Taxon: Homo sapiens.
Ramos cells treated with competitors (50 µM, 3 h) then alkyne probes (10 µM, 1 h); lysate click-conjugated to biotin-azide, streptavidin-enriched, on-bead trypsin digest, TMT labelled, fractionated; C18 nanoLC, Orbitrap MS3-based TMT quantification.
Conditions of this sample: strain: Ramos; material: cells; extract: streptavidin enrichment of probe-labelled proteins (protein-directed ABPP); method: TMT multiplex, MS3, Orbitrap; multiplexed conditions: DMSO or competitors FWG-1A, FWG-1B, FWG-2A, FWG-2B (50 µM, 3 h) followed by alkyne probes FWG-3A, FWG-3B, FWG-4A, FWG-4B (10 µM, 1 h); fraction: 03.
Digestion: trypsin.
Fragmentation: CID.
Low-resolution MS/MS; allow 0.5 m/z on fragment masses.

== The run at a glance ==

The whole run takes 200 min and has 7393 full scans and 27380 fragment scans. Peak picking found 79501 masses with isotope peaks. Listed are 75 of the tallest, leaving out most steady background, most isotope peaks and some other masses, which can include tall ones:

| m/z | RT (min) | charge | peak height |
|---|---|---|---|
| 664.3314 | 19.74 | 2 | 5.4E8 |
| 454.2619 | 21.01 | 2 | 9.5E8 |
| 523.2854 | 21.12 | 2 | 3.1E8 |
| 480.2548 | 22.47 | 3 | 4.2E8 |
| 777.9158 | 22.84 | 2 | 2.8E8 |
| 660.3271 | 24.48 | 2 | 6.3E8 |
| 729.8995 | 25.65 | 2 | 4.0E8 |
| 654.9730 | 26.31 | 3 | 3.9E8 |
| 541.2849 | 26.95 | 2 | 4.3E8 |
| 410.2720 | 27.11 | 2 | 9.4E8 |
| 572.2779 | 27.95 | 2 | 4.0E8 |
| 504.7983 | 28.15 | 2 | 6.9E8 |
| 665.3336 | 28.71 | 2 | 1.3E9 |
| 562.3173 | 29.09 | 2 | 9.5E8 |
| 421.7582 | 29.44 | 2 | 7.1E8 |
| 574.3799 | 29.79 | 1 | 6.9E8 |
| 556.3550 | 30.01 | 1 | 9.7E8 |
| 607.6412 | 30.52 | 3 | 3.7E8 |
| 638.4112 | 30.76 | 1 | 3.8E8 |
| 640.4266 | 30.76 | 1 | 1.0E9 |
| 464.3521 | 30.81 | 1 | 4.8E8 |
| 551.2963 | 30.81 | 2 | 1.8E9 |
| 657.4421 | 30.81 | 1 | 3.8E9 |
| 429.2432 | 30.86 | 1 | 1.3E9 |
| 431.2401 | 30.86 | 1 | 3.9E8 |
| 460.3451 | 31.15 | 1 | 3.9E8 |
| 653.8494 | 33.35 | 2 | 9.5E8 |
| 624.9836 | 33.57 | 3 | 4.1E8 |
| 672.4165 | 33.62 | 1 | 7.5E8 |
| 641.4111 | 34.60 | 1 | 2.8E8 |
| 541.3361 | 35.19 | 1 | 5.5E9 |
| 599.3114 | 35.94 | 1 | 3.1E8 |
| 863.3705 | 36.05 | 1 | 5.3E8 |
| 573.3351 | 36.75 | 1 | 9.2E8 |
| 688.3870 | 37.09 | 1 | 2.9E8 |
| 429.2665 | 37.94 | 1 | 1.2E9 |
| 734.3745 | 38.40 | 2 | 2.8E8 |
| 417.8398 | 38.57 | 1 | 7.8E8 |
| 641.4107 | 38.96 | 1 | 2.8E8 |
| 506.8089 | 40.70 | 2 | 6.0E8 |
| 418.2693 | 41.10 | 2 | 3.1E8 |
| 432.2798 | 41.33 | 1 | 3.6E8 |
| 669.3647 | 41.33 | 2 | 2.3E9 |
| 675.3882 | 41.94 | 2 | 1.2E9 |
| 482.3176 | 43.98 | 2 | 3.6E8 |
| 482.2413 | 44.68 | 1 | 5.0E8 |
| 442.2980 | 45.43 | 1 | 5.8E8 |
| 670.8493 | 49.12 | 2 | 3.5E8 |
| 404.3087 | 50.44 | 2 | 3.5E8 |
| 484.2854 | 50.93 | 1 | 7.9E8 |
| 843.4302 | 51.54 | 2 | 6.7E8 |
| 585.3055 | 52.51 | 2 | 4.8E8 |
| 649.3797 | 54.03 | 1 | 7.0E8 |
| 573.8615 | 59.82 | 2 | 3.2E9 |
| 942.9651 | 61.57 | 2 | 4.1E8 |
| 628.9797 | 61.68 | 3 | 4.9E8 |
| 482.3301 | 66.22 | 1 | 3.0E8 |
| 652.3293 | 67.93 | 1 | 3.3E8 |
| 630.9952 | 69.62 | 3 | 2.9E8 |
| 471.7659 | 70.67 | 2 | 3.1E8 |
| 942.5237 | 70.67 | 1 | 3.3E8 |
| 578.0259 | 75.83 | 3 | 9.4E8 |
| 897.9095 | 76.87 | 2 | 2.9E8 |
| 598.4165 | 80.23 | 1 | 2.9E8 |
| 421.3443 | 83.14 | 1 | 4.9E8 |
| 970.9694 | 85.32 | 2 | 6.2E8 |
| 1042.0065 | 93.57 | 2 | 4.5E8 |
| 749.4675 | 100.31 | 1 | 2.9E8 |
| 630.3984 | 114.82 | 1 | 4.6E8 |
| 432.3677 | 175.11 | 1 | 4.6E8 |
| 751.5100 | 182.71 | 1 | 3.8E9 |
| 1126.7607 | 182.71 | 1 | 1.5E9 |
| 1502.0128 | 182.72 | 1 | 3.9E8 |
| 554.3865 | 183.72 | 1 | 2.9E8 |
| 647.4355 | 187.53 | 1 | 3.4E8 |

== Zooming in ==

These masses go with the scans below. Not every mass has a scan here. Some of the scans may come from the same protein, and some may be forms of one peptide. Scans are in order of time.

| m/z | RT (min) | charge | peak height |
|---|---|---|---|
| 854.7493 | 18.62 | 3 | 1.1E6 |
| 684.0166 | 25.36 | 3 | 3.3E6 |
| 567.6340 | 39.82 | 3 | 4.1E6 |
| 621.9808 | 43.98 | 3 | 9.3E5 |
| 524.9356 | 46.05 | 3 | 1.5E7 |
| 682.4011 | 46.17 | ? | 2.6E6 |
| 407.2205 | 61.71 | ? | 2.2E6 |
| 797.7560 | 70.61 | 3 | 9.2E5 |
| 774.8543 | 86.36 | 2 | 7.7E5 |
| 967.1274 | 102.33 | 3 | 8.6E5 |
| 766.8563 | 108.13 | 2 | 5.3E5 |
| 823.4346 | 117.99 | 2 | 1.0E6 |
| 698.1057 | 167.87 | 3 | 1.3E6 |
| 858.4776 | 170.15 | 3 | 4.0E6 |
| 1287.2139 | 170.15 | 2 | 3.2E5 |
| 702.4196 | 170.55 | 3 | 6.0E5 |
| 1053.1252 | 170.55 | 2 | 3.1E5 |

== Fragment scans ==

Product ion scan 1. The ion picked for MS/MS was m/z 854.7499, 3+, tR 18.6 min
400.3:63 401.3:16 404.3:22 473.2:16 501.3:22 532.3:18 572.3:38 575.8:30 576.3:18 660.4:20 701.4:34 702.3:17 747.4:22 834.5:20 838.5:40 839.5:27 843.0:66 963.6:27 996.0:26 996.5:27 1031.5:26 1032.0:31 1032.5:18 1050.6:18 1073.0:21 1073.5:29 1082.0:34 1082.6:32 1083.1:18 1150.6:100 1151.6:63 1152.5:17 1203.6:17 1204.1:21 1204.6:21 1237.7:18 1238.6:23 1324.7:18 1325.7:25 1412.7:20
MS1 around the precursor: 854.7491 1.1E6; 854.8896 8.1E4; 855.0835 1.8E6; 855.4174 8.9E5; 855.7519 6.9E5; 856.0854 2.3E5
Shortlist:
#1 [+304.2071]-VQQSSESSTSSPSQHEATPGAR - near certain
Matched peaks:
* 400.3 = y4
* 401.3 = y4 M+1
* 404.3 = b1
* 501.3 = y5
* 532.3 = b2
* 572.3 = y6
* 575.8 = y11++
* 660.4 = b3
* 701.4 = y7
* 702.3 = y7 M+1
* 747.4 = b4
* 834.5 = b5
* 838.5 = y8
* 839.5 = y8 M+1
* 963.6 = b6
* 996.0 = b16++
* 1031.5 = b17++
* 1050.6 = b7
* 1073.0 = b18-H2O++
* 1082.0 = b18++
* 1150.6 = y11
* 1151.6 = y11 M+1
* 1237.7 = y12
* 1238.6 = b9
* 1324.7 = y13
* 1325.7 = b10
* 1412.7 = b11

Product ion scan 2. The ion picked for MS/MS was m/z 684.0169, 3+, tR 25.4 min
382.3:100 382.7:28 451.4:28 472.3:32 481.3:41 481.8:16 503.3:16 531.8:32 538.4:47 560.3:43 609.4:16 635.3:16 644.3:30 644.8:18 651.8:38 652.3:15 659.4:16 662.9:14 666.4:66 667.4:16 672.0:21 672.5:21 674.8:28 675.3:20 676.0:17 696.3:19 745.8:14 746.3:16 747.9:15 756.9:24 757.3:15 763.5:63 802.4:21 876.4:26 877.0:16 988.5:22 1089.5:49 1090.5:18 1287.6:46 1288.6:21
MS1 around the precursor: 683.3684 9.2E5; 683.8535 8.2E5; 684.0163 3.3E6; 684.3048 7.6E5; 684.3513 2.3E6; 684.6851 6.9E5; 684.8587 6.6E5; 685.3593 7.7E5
Shortlist:
#1 TDRGGDSIGETPTPGASK[+304.2071] - very likely
Matched peaks:
* 382.3 = y5++
* 451.4 = y1
* 481.3 = y7++
* 531.8 = y8++
* 538.4 = y2
* 609.4 = y3
* 635.3 = b13-H2O++
* 644.3 = b13++
* 666.4 = y4
* 667.4 = y4 M+1
* 747.9 = b16-H2O++
* 756.9 = b16++
* 763.5 = y5
* 802.4 = b8
* 988.5 = b10
* 1089.5 = b11
* 1090.5 = b11 M+1
* 1287.6 = b13
* 1288.6 = b13 M+1

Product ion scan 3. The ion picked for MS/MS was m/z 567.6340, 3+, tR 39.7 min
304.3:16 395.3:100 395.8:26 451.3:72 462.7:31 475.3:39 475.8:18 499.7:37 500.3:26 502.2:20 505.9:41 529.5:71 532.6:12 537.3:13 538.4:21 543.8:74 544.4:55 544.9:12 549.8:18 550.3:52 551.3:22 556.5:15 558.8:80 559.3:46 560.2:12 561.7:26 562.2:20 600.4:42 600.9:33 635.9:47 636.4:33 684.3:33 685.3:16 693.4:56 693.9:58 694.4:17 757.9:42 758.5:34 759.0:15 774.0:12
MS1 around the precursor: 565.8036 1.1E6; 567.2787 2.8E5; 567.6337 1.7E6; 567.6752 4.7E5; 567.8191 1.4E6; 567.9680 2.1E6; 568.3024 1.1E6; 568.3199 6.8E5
Shortlist:
#1 DAEDALHNLDRK[+304.2071] - near certain
Matched peaks:
* 304.3 = y2++
* 451.3 = y1
* 462.7 = y9+++
* 502.2 = b5
* 505.9 = y10+++
* 529.5 = y11+++
* 543.8 = y6++
* 561.7 = p-H2O+++
* 600.4 = y7++
* 635.9 = y8++
* 693.9 = y9++
* 757.9 = y10++

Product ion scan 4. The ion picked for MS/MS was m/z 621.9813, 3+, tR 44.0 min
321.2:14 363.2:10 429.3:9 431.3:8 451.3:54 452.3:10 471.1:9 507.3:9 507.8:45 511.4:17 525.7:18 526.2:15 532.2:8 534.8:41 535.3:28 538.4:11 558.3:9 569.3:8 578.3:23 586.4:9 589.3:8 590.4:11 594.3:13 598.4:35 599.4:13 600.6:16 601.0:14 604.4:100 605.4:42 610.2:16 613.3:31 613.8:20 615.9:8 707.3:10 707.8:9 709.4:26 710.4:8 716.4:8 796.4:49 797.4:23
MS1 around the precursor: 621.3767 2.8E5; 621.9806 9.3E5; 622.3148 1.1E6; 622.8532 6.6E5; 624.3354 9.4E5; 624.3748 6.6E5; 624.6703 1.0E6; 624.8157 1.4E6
Shortlist:
#1 [+304.2071]-EFQSPDEEM[+15.9949]K[+304.2071] - very likely
Matched peaks:
* 451.3 = y1
* 452.3 = y1 M+1
* 534.8 = y6++
* 578.3 = y7++
* 598.4 = y2
* 599.4 = y2 M+1
* 615.9 = p-H2O+++
* 709.4 = b3
* 710.4 = b3 M+1
* 796.4 = b4
* 797.4 = b4 M+1

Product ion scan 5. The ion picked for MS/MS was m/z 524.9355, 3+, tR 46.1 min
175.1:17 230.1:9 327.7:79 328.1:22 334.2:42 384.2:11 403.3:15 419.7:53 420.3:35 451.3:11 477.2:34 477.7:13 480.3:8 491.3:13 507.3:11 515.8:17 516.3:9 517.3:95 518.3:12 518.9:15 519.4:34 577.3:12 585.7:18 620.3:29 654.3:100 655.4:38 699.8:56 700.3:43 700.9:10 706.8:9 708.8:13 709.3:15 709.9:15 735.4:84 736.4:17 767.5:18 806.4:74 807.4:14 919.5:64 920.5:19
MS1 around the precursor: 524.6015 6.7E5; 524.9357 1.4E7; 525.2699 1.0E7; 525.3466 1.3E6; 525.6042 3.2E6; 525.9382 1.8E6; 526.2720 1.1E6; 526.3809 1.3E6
Shortlist:
#1 [+304.2071]-DAEDALHNLDR - near certain
Matched peaks:
* 175.1 = y1
* 327.7 = y5++
* 384.2 = y6++
* 403.3 = y3
* 419.7 = y7++
* 420.3 = b1
* 451.3 = b6-H2O++
* 477.2 = y8++
* 491.3 = b2
* 517.3 = y4
* 518.3 = y4 M+1
* 585.7 = b8++
* 620.3 = b3
* 654.3 = y5
* 655.4 = y5 M+1
* 699.8 = b10++
* 735.4 = b4
* 736.4 = b4 M+1
* 767.5 = y6
* 806.4 = b5
* 807.4 = b5 M+1
* 919.5 = b6
* 920.5 = b6 M+1

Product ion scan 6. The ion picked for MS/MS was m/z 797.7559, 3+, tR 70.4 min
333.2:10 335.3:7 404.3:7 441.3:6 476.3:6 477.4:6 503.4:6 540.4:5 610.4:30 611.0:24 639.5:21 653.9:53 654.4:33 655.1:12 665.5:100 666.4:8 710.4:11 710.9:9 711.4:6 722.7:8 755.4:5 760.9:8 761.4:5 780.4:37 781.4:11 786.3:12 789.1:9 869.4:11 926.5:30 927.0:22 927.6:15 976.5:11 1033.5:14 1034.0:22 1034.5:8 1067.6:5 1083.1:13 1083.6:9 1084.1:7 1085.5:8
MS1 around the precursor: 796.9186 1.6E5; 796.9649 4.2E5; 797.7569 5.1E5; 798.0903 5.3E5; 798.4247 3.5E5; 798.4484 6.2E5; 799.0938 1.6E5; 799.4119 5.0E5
Shortlist:
#1 LLVDVDESTLSPEEQK[+304.2071]ER - near certain
Matched peaks:
* 441.3 = b4
* 540.4 = b5
* 610.4 = y7++
* 653.9 = y8++
* 710.4 = y9++
* 755.4 = b14-H2O++
* 760.9 = y10++
* 869.4 = y12++
* 926.5 = y13++
* 1033.5 = y15++
* 1067.6 = b10-H2O
* 1083.1 = y16++
* 1085.5 = b10

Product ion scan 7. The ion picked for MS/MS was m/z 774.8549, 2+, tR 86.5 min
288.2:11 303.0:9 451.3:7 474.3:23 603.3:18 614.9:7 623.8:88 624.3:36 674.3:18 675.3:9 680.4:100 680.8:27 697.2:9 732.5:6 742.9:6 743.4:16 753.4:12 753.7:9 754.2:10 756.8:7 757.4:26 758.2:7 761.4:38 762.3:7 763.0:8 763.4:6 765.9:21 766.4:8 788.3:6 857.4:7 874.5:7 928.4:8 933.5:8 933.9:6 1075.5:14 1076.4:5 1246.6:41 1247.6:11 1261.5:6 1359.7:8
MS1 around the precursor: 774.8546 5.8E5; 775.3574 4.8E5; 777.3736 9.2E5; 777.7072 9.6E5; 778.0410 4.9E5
Shortlist:
#1 [+42.0106]-M[+15.9949]LPDC[+57.0215]LSAEGELR - near certain
Matched peaks:
* 288.2 = y2
* 303.0 = b2
* 474.3 = y4
* 603.3 = y5
* 614.9 = y11-H2O++
* 623.8 = y11++
* 674.3 = y6
* 675.3 = b5
* 680.4 = y12++
* 743.4 = y7-H2O
* 761.4 = y7
* 762.3 = y7 M+1
* 765.9 = p-H2O++
* 788.3 = b6
* 874.5 = y8
* 928.4 = b8-H2O
* 1075.5 = b9
* 1076.4 = b9 M+1
* 1246.6 = y11
* 1247.6 = y11 M+1
* 1261.5 = b11
* 1359.7 = y12

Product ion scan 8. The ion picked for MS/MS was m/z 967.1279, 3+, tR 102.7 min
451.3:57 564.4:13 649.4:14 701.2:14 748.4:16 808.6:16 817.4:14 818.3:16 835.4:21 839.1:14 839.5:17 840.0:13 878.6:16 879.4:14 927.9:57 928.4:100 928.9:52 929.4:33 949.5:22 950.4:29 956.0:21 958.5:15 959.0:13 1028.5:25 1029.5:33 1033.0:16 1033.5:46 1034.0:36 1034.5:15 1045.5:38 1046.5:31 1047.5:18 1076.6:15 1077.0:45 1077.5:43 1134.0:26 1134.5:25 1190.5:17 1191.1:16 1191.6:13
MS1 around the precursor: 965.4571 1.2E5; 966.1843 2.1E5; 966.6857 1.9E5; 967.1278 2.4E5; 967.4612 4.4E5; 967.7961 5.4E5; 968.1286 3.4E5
Shortlist:
#1 LDEYLNSPLPDEIDENSM[+15.9949]EDIK[+304.2071] - near certain
Matched peaks:
* 451.3 = y1
* 564.4 = y2
* 748.4 = b6
* 808.6 = y4
* 817.4 = b7-H2O
* 818.3 = b7-NH3
* 835.4 = b7
* 928.4 = y13++
* 1028.5 = b9-NH3
* 1033.5 = y15++
* 1045.5 = b9
* 1077.0 = y16++
* 1134.0 = y17++
* 1190.5 = y18++

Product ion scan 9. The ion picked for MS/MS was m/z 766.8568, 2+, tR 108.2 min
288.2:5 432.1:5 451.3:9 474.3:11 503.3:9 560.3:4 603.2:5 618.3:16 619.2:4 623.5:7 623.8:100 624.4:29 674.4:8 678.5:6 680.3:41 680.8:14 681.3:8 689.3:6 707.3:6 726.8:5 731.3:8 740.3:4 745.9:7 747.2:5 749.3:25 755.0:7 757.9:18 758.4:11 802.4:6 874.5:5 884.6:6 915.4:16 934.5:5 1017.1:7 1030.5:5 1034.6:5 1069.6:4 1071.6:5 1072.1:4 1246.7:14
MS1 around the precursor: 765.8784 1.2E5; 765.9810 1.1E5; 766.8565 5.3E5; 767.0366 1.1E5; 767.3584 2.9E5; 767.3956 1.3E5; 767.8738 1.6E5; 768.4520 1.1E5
Relative to scan 7, this peptide measures about 16.00 Da lighter. The peaks in common include that scan's y2, y4, y5, y6, y8, y11, y11++ and y12++.
Shortlist:
#1 [+42.0106]-MLPDC[+57.0215]LSAEGELR - near certain
Matched peaks:
* 288.2 = y2
* 474.3 = y4
* 603.2 = y5
* 623.8 = y11++
* 674.4 = y6
* 680.3 = y12++
* 757.9 = p-H2O++
* 874.5 = y8
* 1034.6 = y9
* 1246.7 = y11

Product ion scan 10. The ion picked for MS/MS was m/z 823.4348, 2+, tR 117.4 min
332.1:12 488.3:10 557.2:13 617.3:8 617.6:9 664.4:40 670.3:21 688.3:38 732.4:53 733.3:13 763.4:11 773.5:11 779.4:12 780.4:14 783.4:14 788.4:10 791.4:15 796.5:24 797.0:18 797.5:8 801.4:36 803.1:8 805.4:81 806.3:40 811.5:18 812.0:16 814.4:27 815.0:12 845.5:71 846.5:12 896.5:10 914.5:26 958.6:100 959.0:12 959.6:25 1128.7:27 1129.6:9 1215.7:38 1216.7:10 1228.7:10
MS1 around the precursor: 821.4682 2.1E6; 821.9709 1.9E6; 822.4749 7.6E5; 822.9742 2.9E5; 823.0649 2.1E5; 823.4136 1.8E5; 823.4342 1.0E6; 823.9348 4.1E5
Shortlist:
#1 TDDVSGIILDESLLR - near certain
Matched peaks:
* 332.1 = b3
* 488.3 = y4
* 557.2 = b6-H2O
* 617.3 = y5
* 670.3 = b7-H2O
* 688.3 = b7
* 732.4 = y6
* 733.3 = y6 M+1
* 783.4 = b8-H2O
* 801.4 = b8
* 814.4 = p-H2O++
* 845.5 = y7
* 846.5 = y7 M+1
* 896.5 = b9-H2O
* 914.5 = b9
* 958.6 = y8
* 1128.7 = y10
* 1129.6 = y10 M+1
* 1215.7 = y11
* 1216.7 = y11 M+1

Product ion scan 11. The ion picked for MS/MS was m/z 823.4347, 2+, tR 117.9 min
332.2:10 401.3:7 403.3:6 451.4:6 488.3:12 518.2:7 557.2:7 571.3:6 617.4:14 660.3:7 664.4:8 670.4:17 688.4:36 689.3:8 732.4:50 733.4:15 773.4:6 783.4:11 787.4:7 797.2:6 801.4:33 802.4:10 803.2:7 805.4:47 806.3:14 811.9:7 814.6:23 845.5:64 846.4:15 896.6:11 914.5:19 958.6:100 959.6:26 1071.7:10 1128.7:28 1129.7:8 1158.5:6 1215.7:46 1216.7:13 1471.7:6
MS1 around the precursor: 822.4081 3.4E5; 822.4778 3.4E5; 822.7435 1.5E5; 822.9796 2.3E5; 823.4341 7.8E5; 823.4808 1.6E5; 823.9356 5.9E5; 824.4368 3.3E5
The same precursor as scan 10 and at about the same time. The peaks in common include scan 10's b9, y4, y5, y6, y7, y8, y10 and y11.
Shortlist:
#1 TDDVSGIILDESLLR - near certain
Matched peaks:
* 332.2 = b3
* 401.3 = y3
* 403.3 = a4
* 488.3 = y4
* 518.2 = b5
* 557.2 = b6-H2O
* 617.4 = y5
* 660.3 = a7
* 670.4 = b7-H2O
* 688.4 = b7
* 689.3 = b7 M+1
* 732.4 = y6
* 733.4 = y6 M+1
* 783.4 = b8-H2O
* 801.4 = b8
* 802.4 = b8 M+1
* 814.6 = p-H2O++
* 845.5 = y7
* 846.4 = y7 M+1
* 896.6 = b9-H2O
* 914.5 = b9
* 958.6 = y8
* 959.6 = y8 M+1
* 1071.7 = y9
* 1128.7 = y10
* 1129.7 = y10 M+1
* 1158.5 = b11
* 1215.7 = y11
* 1216.7 = y11 M+1
* 1471.7 = b14

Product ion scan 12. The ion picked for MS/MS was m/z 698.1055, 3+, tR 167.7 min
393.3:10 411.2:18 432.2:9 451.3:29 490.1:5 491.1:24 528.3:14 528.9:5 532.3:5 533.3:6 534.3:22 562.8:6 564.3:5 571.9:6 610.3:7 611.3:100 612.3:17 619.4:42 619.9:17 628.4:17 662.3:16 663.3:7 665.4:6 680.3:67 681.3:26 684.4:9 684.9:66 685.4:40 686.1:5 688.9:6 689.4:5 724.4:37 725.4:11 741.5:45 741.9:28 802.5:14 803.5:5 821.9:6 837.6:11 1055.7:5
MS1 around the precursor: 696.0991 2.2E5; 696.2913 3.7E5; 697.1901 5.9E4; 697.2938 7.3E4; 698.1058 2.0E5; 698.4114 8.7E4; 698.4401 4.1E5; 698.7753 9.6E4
Shortlist:
#1 [+304.2071]-ILLGTPGVSLLIC[+57.0215]K[+304.2071] - near certain
Matched peaks:
* 451.3 = y1
* 528.3 = b8++
* 562.8 = b9-H2O++
* 571.9 = b9++
* 611.3 = y2
* 612.3 = y2 M+1
* 619.4 = b10-H2O++
* 628.4 = b10++
* 684.9 = b11++
* 724.4 = y3
* 725.4 = y3 M+1
* 741.5 = b12++
* 802.5 = b5
* 803.5 = b5 M+1
* 837.6 = y4
* 1055.7 = b8

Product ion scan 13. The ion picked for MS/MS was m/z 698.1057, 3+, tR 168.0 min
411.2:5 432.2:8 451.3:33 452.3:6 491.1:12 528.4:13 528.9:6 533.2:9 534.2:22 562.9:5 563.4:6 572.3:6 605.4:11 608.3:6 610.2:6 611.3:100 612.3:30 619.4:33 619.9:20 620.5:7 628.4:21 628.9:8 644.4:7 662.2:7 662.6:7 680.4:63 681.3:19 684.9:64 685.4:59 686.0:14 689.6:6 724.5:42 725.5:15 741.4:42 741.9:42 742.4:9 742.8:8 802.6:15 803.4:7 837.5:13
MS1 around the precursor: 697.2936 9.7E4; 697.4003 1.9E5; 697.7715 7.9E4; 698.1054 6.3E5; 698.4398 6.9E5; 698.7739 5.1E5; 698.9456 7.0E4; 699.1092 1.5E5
The same precursor as scan 12 and at about the same time. Recurring here: that scan's b8++, b10++, b11++, b12++, y1, y2, y3 and y4.
Shortlist:
#1 [+304.2071]-ILLGTPGVSLLIC[+57.0215]K[+304.2071] - very likely
Matched peaks:
* 451.3 = y1
* 452.3 = y1 M+1
* 528.4 = b8++
* 562.9 = b9-H2O++
* 611.3 = y2
* 612.3 = y2 M+1
* 619.4 = b10-H2O++
* 628.4 = b10++
* 644.4 = b3
* 684.9 = b11++
* 724.5 = y3
* 725.5 = y3 M+1
* 741.9 = b12++
* 802.6 = b5
* 803.4 = b5 M+1
* 837.5 = y4

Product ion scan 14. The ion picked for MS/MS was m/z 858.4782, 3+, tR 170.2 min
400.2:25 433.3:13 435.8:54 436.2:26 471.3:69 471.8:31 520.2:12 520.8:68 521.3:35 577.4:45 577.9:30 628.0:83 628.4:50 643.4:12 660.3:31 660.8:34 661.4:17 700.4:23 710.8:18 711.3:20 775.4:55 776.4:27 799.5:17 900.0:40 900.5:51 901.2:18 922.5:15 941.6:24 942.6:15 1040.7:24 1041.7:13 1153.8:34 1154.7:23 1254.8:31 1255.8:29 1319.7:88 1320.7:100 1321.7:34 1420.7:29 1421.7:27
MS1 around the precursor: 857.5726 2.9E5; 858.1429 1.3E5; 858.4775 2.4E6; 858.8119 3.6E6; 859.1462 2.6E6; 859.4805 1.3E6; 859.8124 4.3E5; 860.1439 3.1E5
Shortlist:
#1 [+304.2071]-QPIGVAAVITPWNFPSAMITR - near certain
Matched peaks:
* 433.3 = b1
* 520.2 = y4
* 628.0 = b10++
* 643.4 = b3
* 660.8 = y11++
* 700.4 = b4
* 711.3 = y12++
* 775.4 = y7
* 776.4 = y7 M+1
* 799.5 = b5
* 900.5 = b14++
* 922.5 = y8
* 941.6 = b7
* 942.6 = b7 M+1
* 1040.7 = b8
* 1041.7 = b8 M+1
* 1153.8 = b9
* 1154.7 = b9 M+1
* 1254.8 = b10
* 1255.8 = b10 M+1
* 1319.7 = y11
* 1420.7 = y12
* 1421.7 = y12 M+1

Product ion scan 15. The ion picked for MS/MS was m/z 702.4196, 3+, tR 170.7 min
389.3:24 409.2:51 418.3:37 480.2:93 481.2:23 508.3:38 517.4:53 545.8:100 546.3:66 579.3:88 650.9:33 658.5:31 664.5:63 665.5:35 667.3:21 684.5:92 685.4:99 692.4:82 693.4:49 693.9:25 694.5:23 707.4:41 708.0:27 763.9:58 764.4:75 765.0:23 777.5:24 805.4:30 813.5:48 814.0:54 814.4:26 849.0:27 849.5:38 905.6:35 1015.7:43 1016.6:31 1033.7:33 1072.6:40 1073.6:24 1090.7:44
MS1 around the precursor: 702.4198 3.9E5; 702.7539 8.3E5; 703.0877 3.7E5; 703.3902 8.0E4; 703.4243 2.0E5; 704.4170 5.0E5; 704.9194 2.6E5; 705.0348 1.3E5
Shortlist:
#1 [+304.2071]-LVFLQQGPLLLVAM[+15.9949]SR - near certain
Matched peaks:
* 389.3 = b4++
* 409.2 = y3
* 418.3 = b1
* 480.2 = y4
* 481.2 = y4 M+1
* 508.3 = y9++
* 517.4 = b2
* 579.3 = y5
* 650.9 = b9++
* 664.5 = b3
* 665.5 = b3 M+1
* 692.4 = y6
* 693.4 = y6 M+1
* 707.4 = b10++
* 764.4 = b11++
* 777.5 = b4
* 805.4 = y7
* 814.0 = b12++
* 849.5 = b13++
* 905.6 = b5
* 1015.7 = y9
* 1016.6 = y9 M+1
* 1033.7 = b6
* 1072.6 = y10
* 1090.7 = b7

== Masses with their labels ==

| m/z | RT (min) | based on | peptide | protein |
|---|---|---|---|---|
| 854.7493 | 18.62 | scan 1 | [+304.2071]-VQQSSESSTSSPSQHEATPGAR | ZC3H11A (or a close relative) |
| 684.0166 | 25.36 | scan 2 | TDRGGDSIGETPTPGASK[+304.2071] | SF3B1 |
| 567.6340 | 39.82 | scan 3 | DAEDALHNLDRK[+304.2071] | SRSF10 |
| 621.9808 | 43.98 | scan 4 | [+304.2071]-EFQSPDEEM[+15.9949]K[+304.2071] | SF3B1 |
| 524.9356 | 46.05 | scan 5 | [+304.2071]-DAEDALHNLDR | SRSF10 |
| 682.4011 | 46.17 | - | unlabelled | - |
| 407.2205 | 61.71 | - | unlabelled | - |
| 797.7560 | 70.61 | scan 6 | LLVDVDESTLSPEEQK[+304.2071]ER | SF3B1 |
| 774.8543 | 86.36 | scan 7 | [+42.0106]-M[+15.9949]LPDC[+57.0215]LSAEGELR | NUDT8 |
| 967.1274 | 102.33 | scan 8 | LDEYLNSPLPDEIDENSM[+15.9949]EDIK[+304.2071] | CLIC4 |
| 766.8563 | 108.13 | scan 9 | [+42.0106]-MLPDC[+57.0215]LSAEGELR | NUDT8 |
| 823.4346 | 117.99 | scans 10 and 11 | TDDVSGIILDESLLR | DOK3 (or a close relative) |
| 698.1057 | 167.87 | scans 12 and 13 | [+304.2071]-ILLGTPGVSLLIC[+57.0215]K[+304.2071] | DOK3 (or a close relative) |
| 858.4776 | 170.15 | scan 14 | [+304.2071]-QPIGVAAVITPWNFPSAMITR | ALDH5A1 |
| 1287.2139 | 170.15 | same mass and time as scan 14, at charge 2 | [+304.2071]-QPIGVAAVITPWNFPSAMITR | ALDH5A1 |
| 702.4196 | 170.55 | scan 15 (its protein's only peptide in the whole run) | [+304.2071]-LVFLQQGPLLLVAM[+15.9949]SR | MON1B (rests on one peptide) |
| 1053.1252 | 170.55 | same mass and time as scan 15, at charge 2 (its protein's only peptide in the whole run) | [+304.2071]-LVFLQQGPLLLVAM[+15.9949]SR | MON1B (rests on one peptide) |

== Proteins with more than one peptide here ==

- Scans 2, 4 and 6: 3 peptides of Splicing factor 3B subunit 1 (SF3B1, O75533). These scans cover residues 316-333, 478-495 and 776-785 of its 1304 residues.
- Scans 3 and 5: 2 peptides of Serine/arginine-rich splicing factor 10 (SRSF10, O75494). These scans cover residues 63-74 of its 262 residues.
- Scans 10, 11, 12 and 13: 2 peptides of Isoform 3 of Docking protein 3 (DOK3, Q7L591-3). These scans cover residues 216-229 and 233-247 of its 330 residues. Each could also come from a close relative.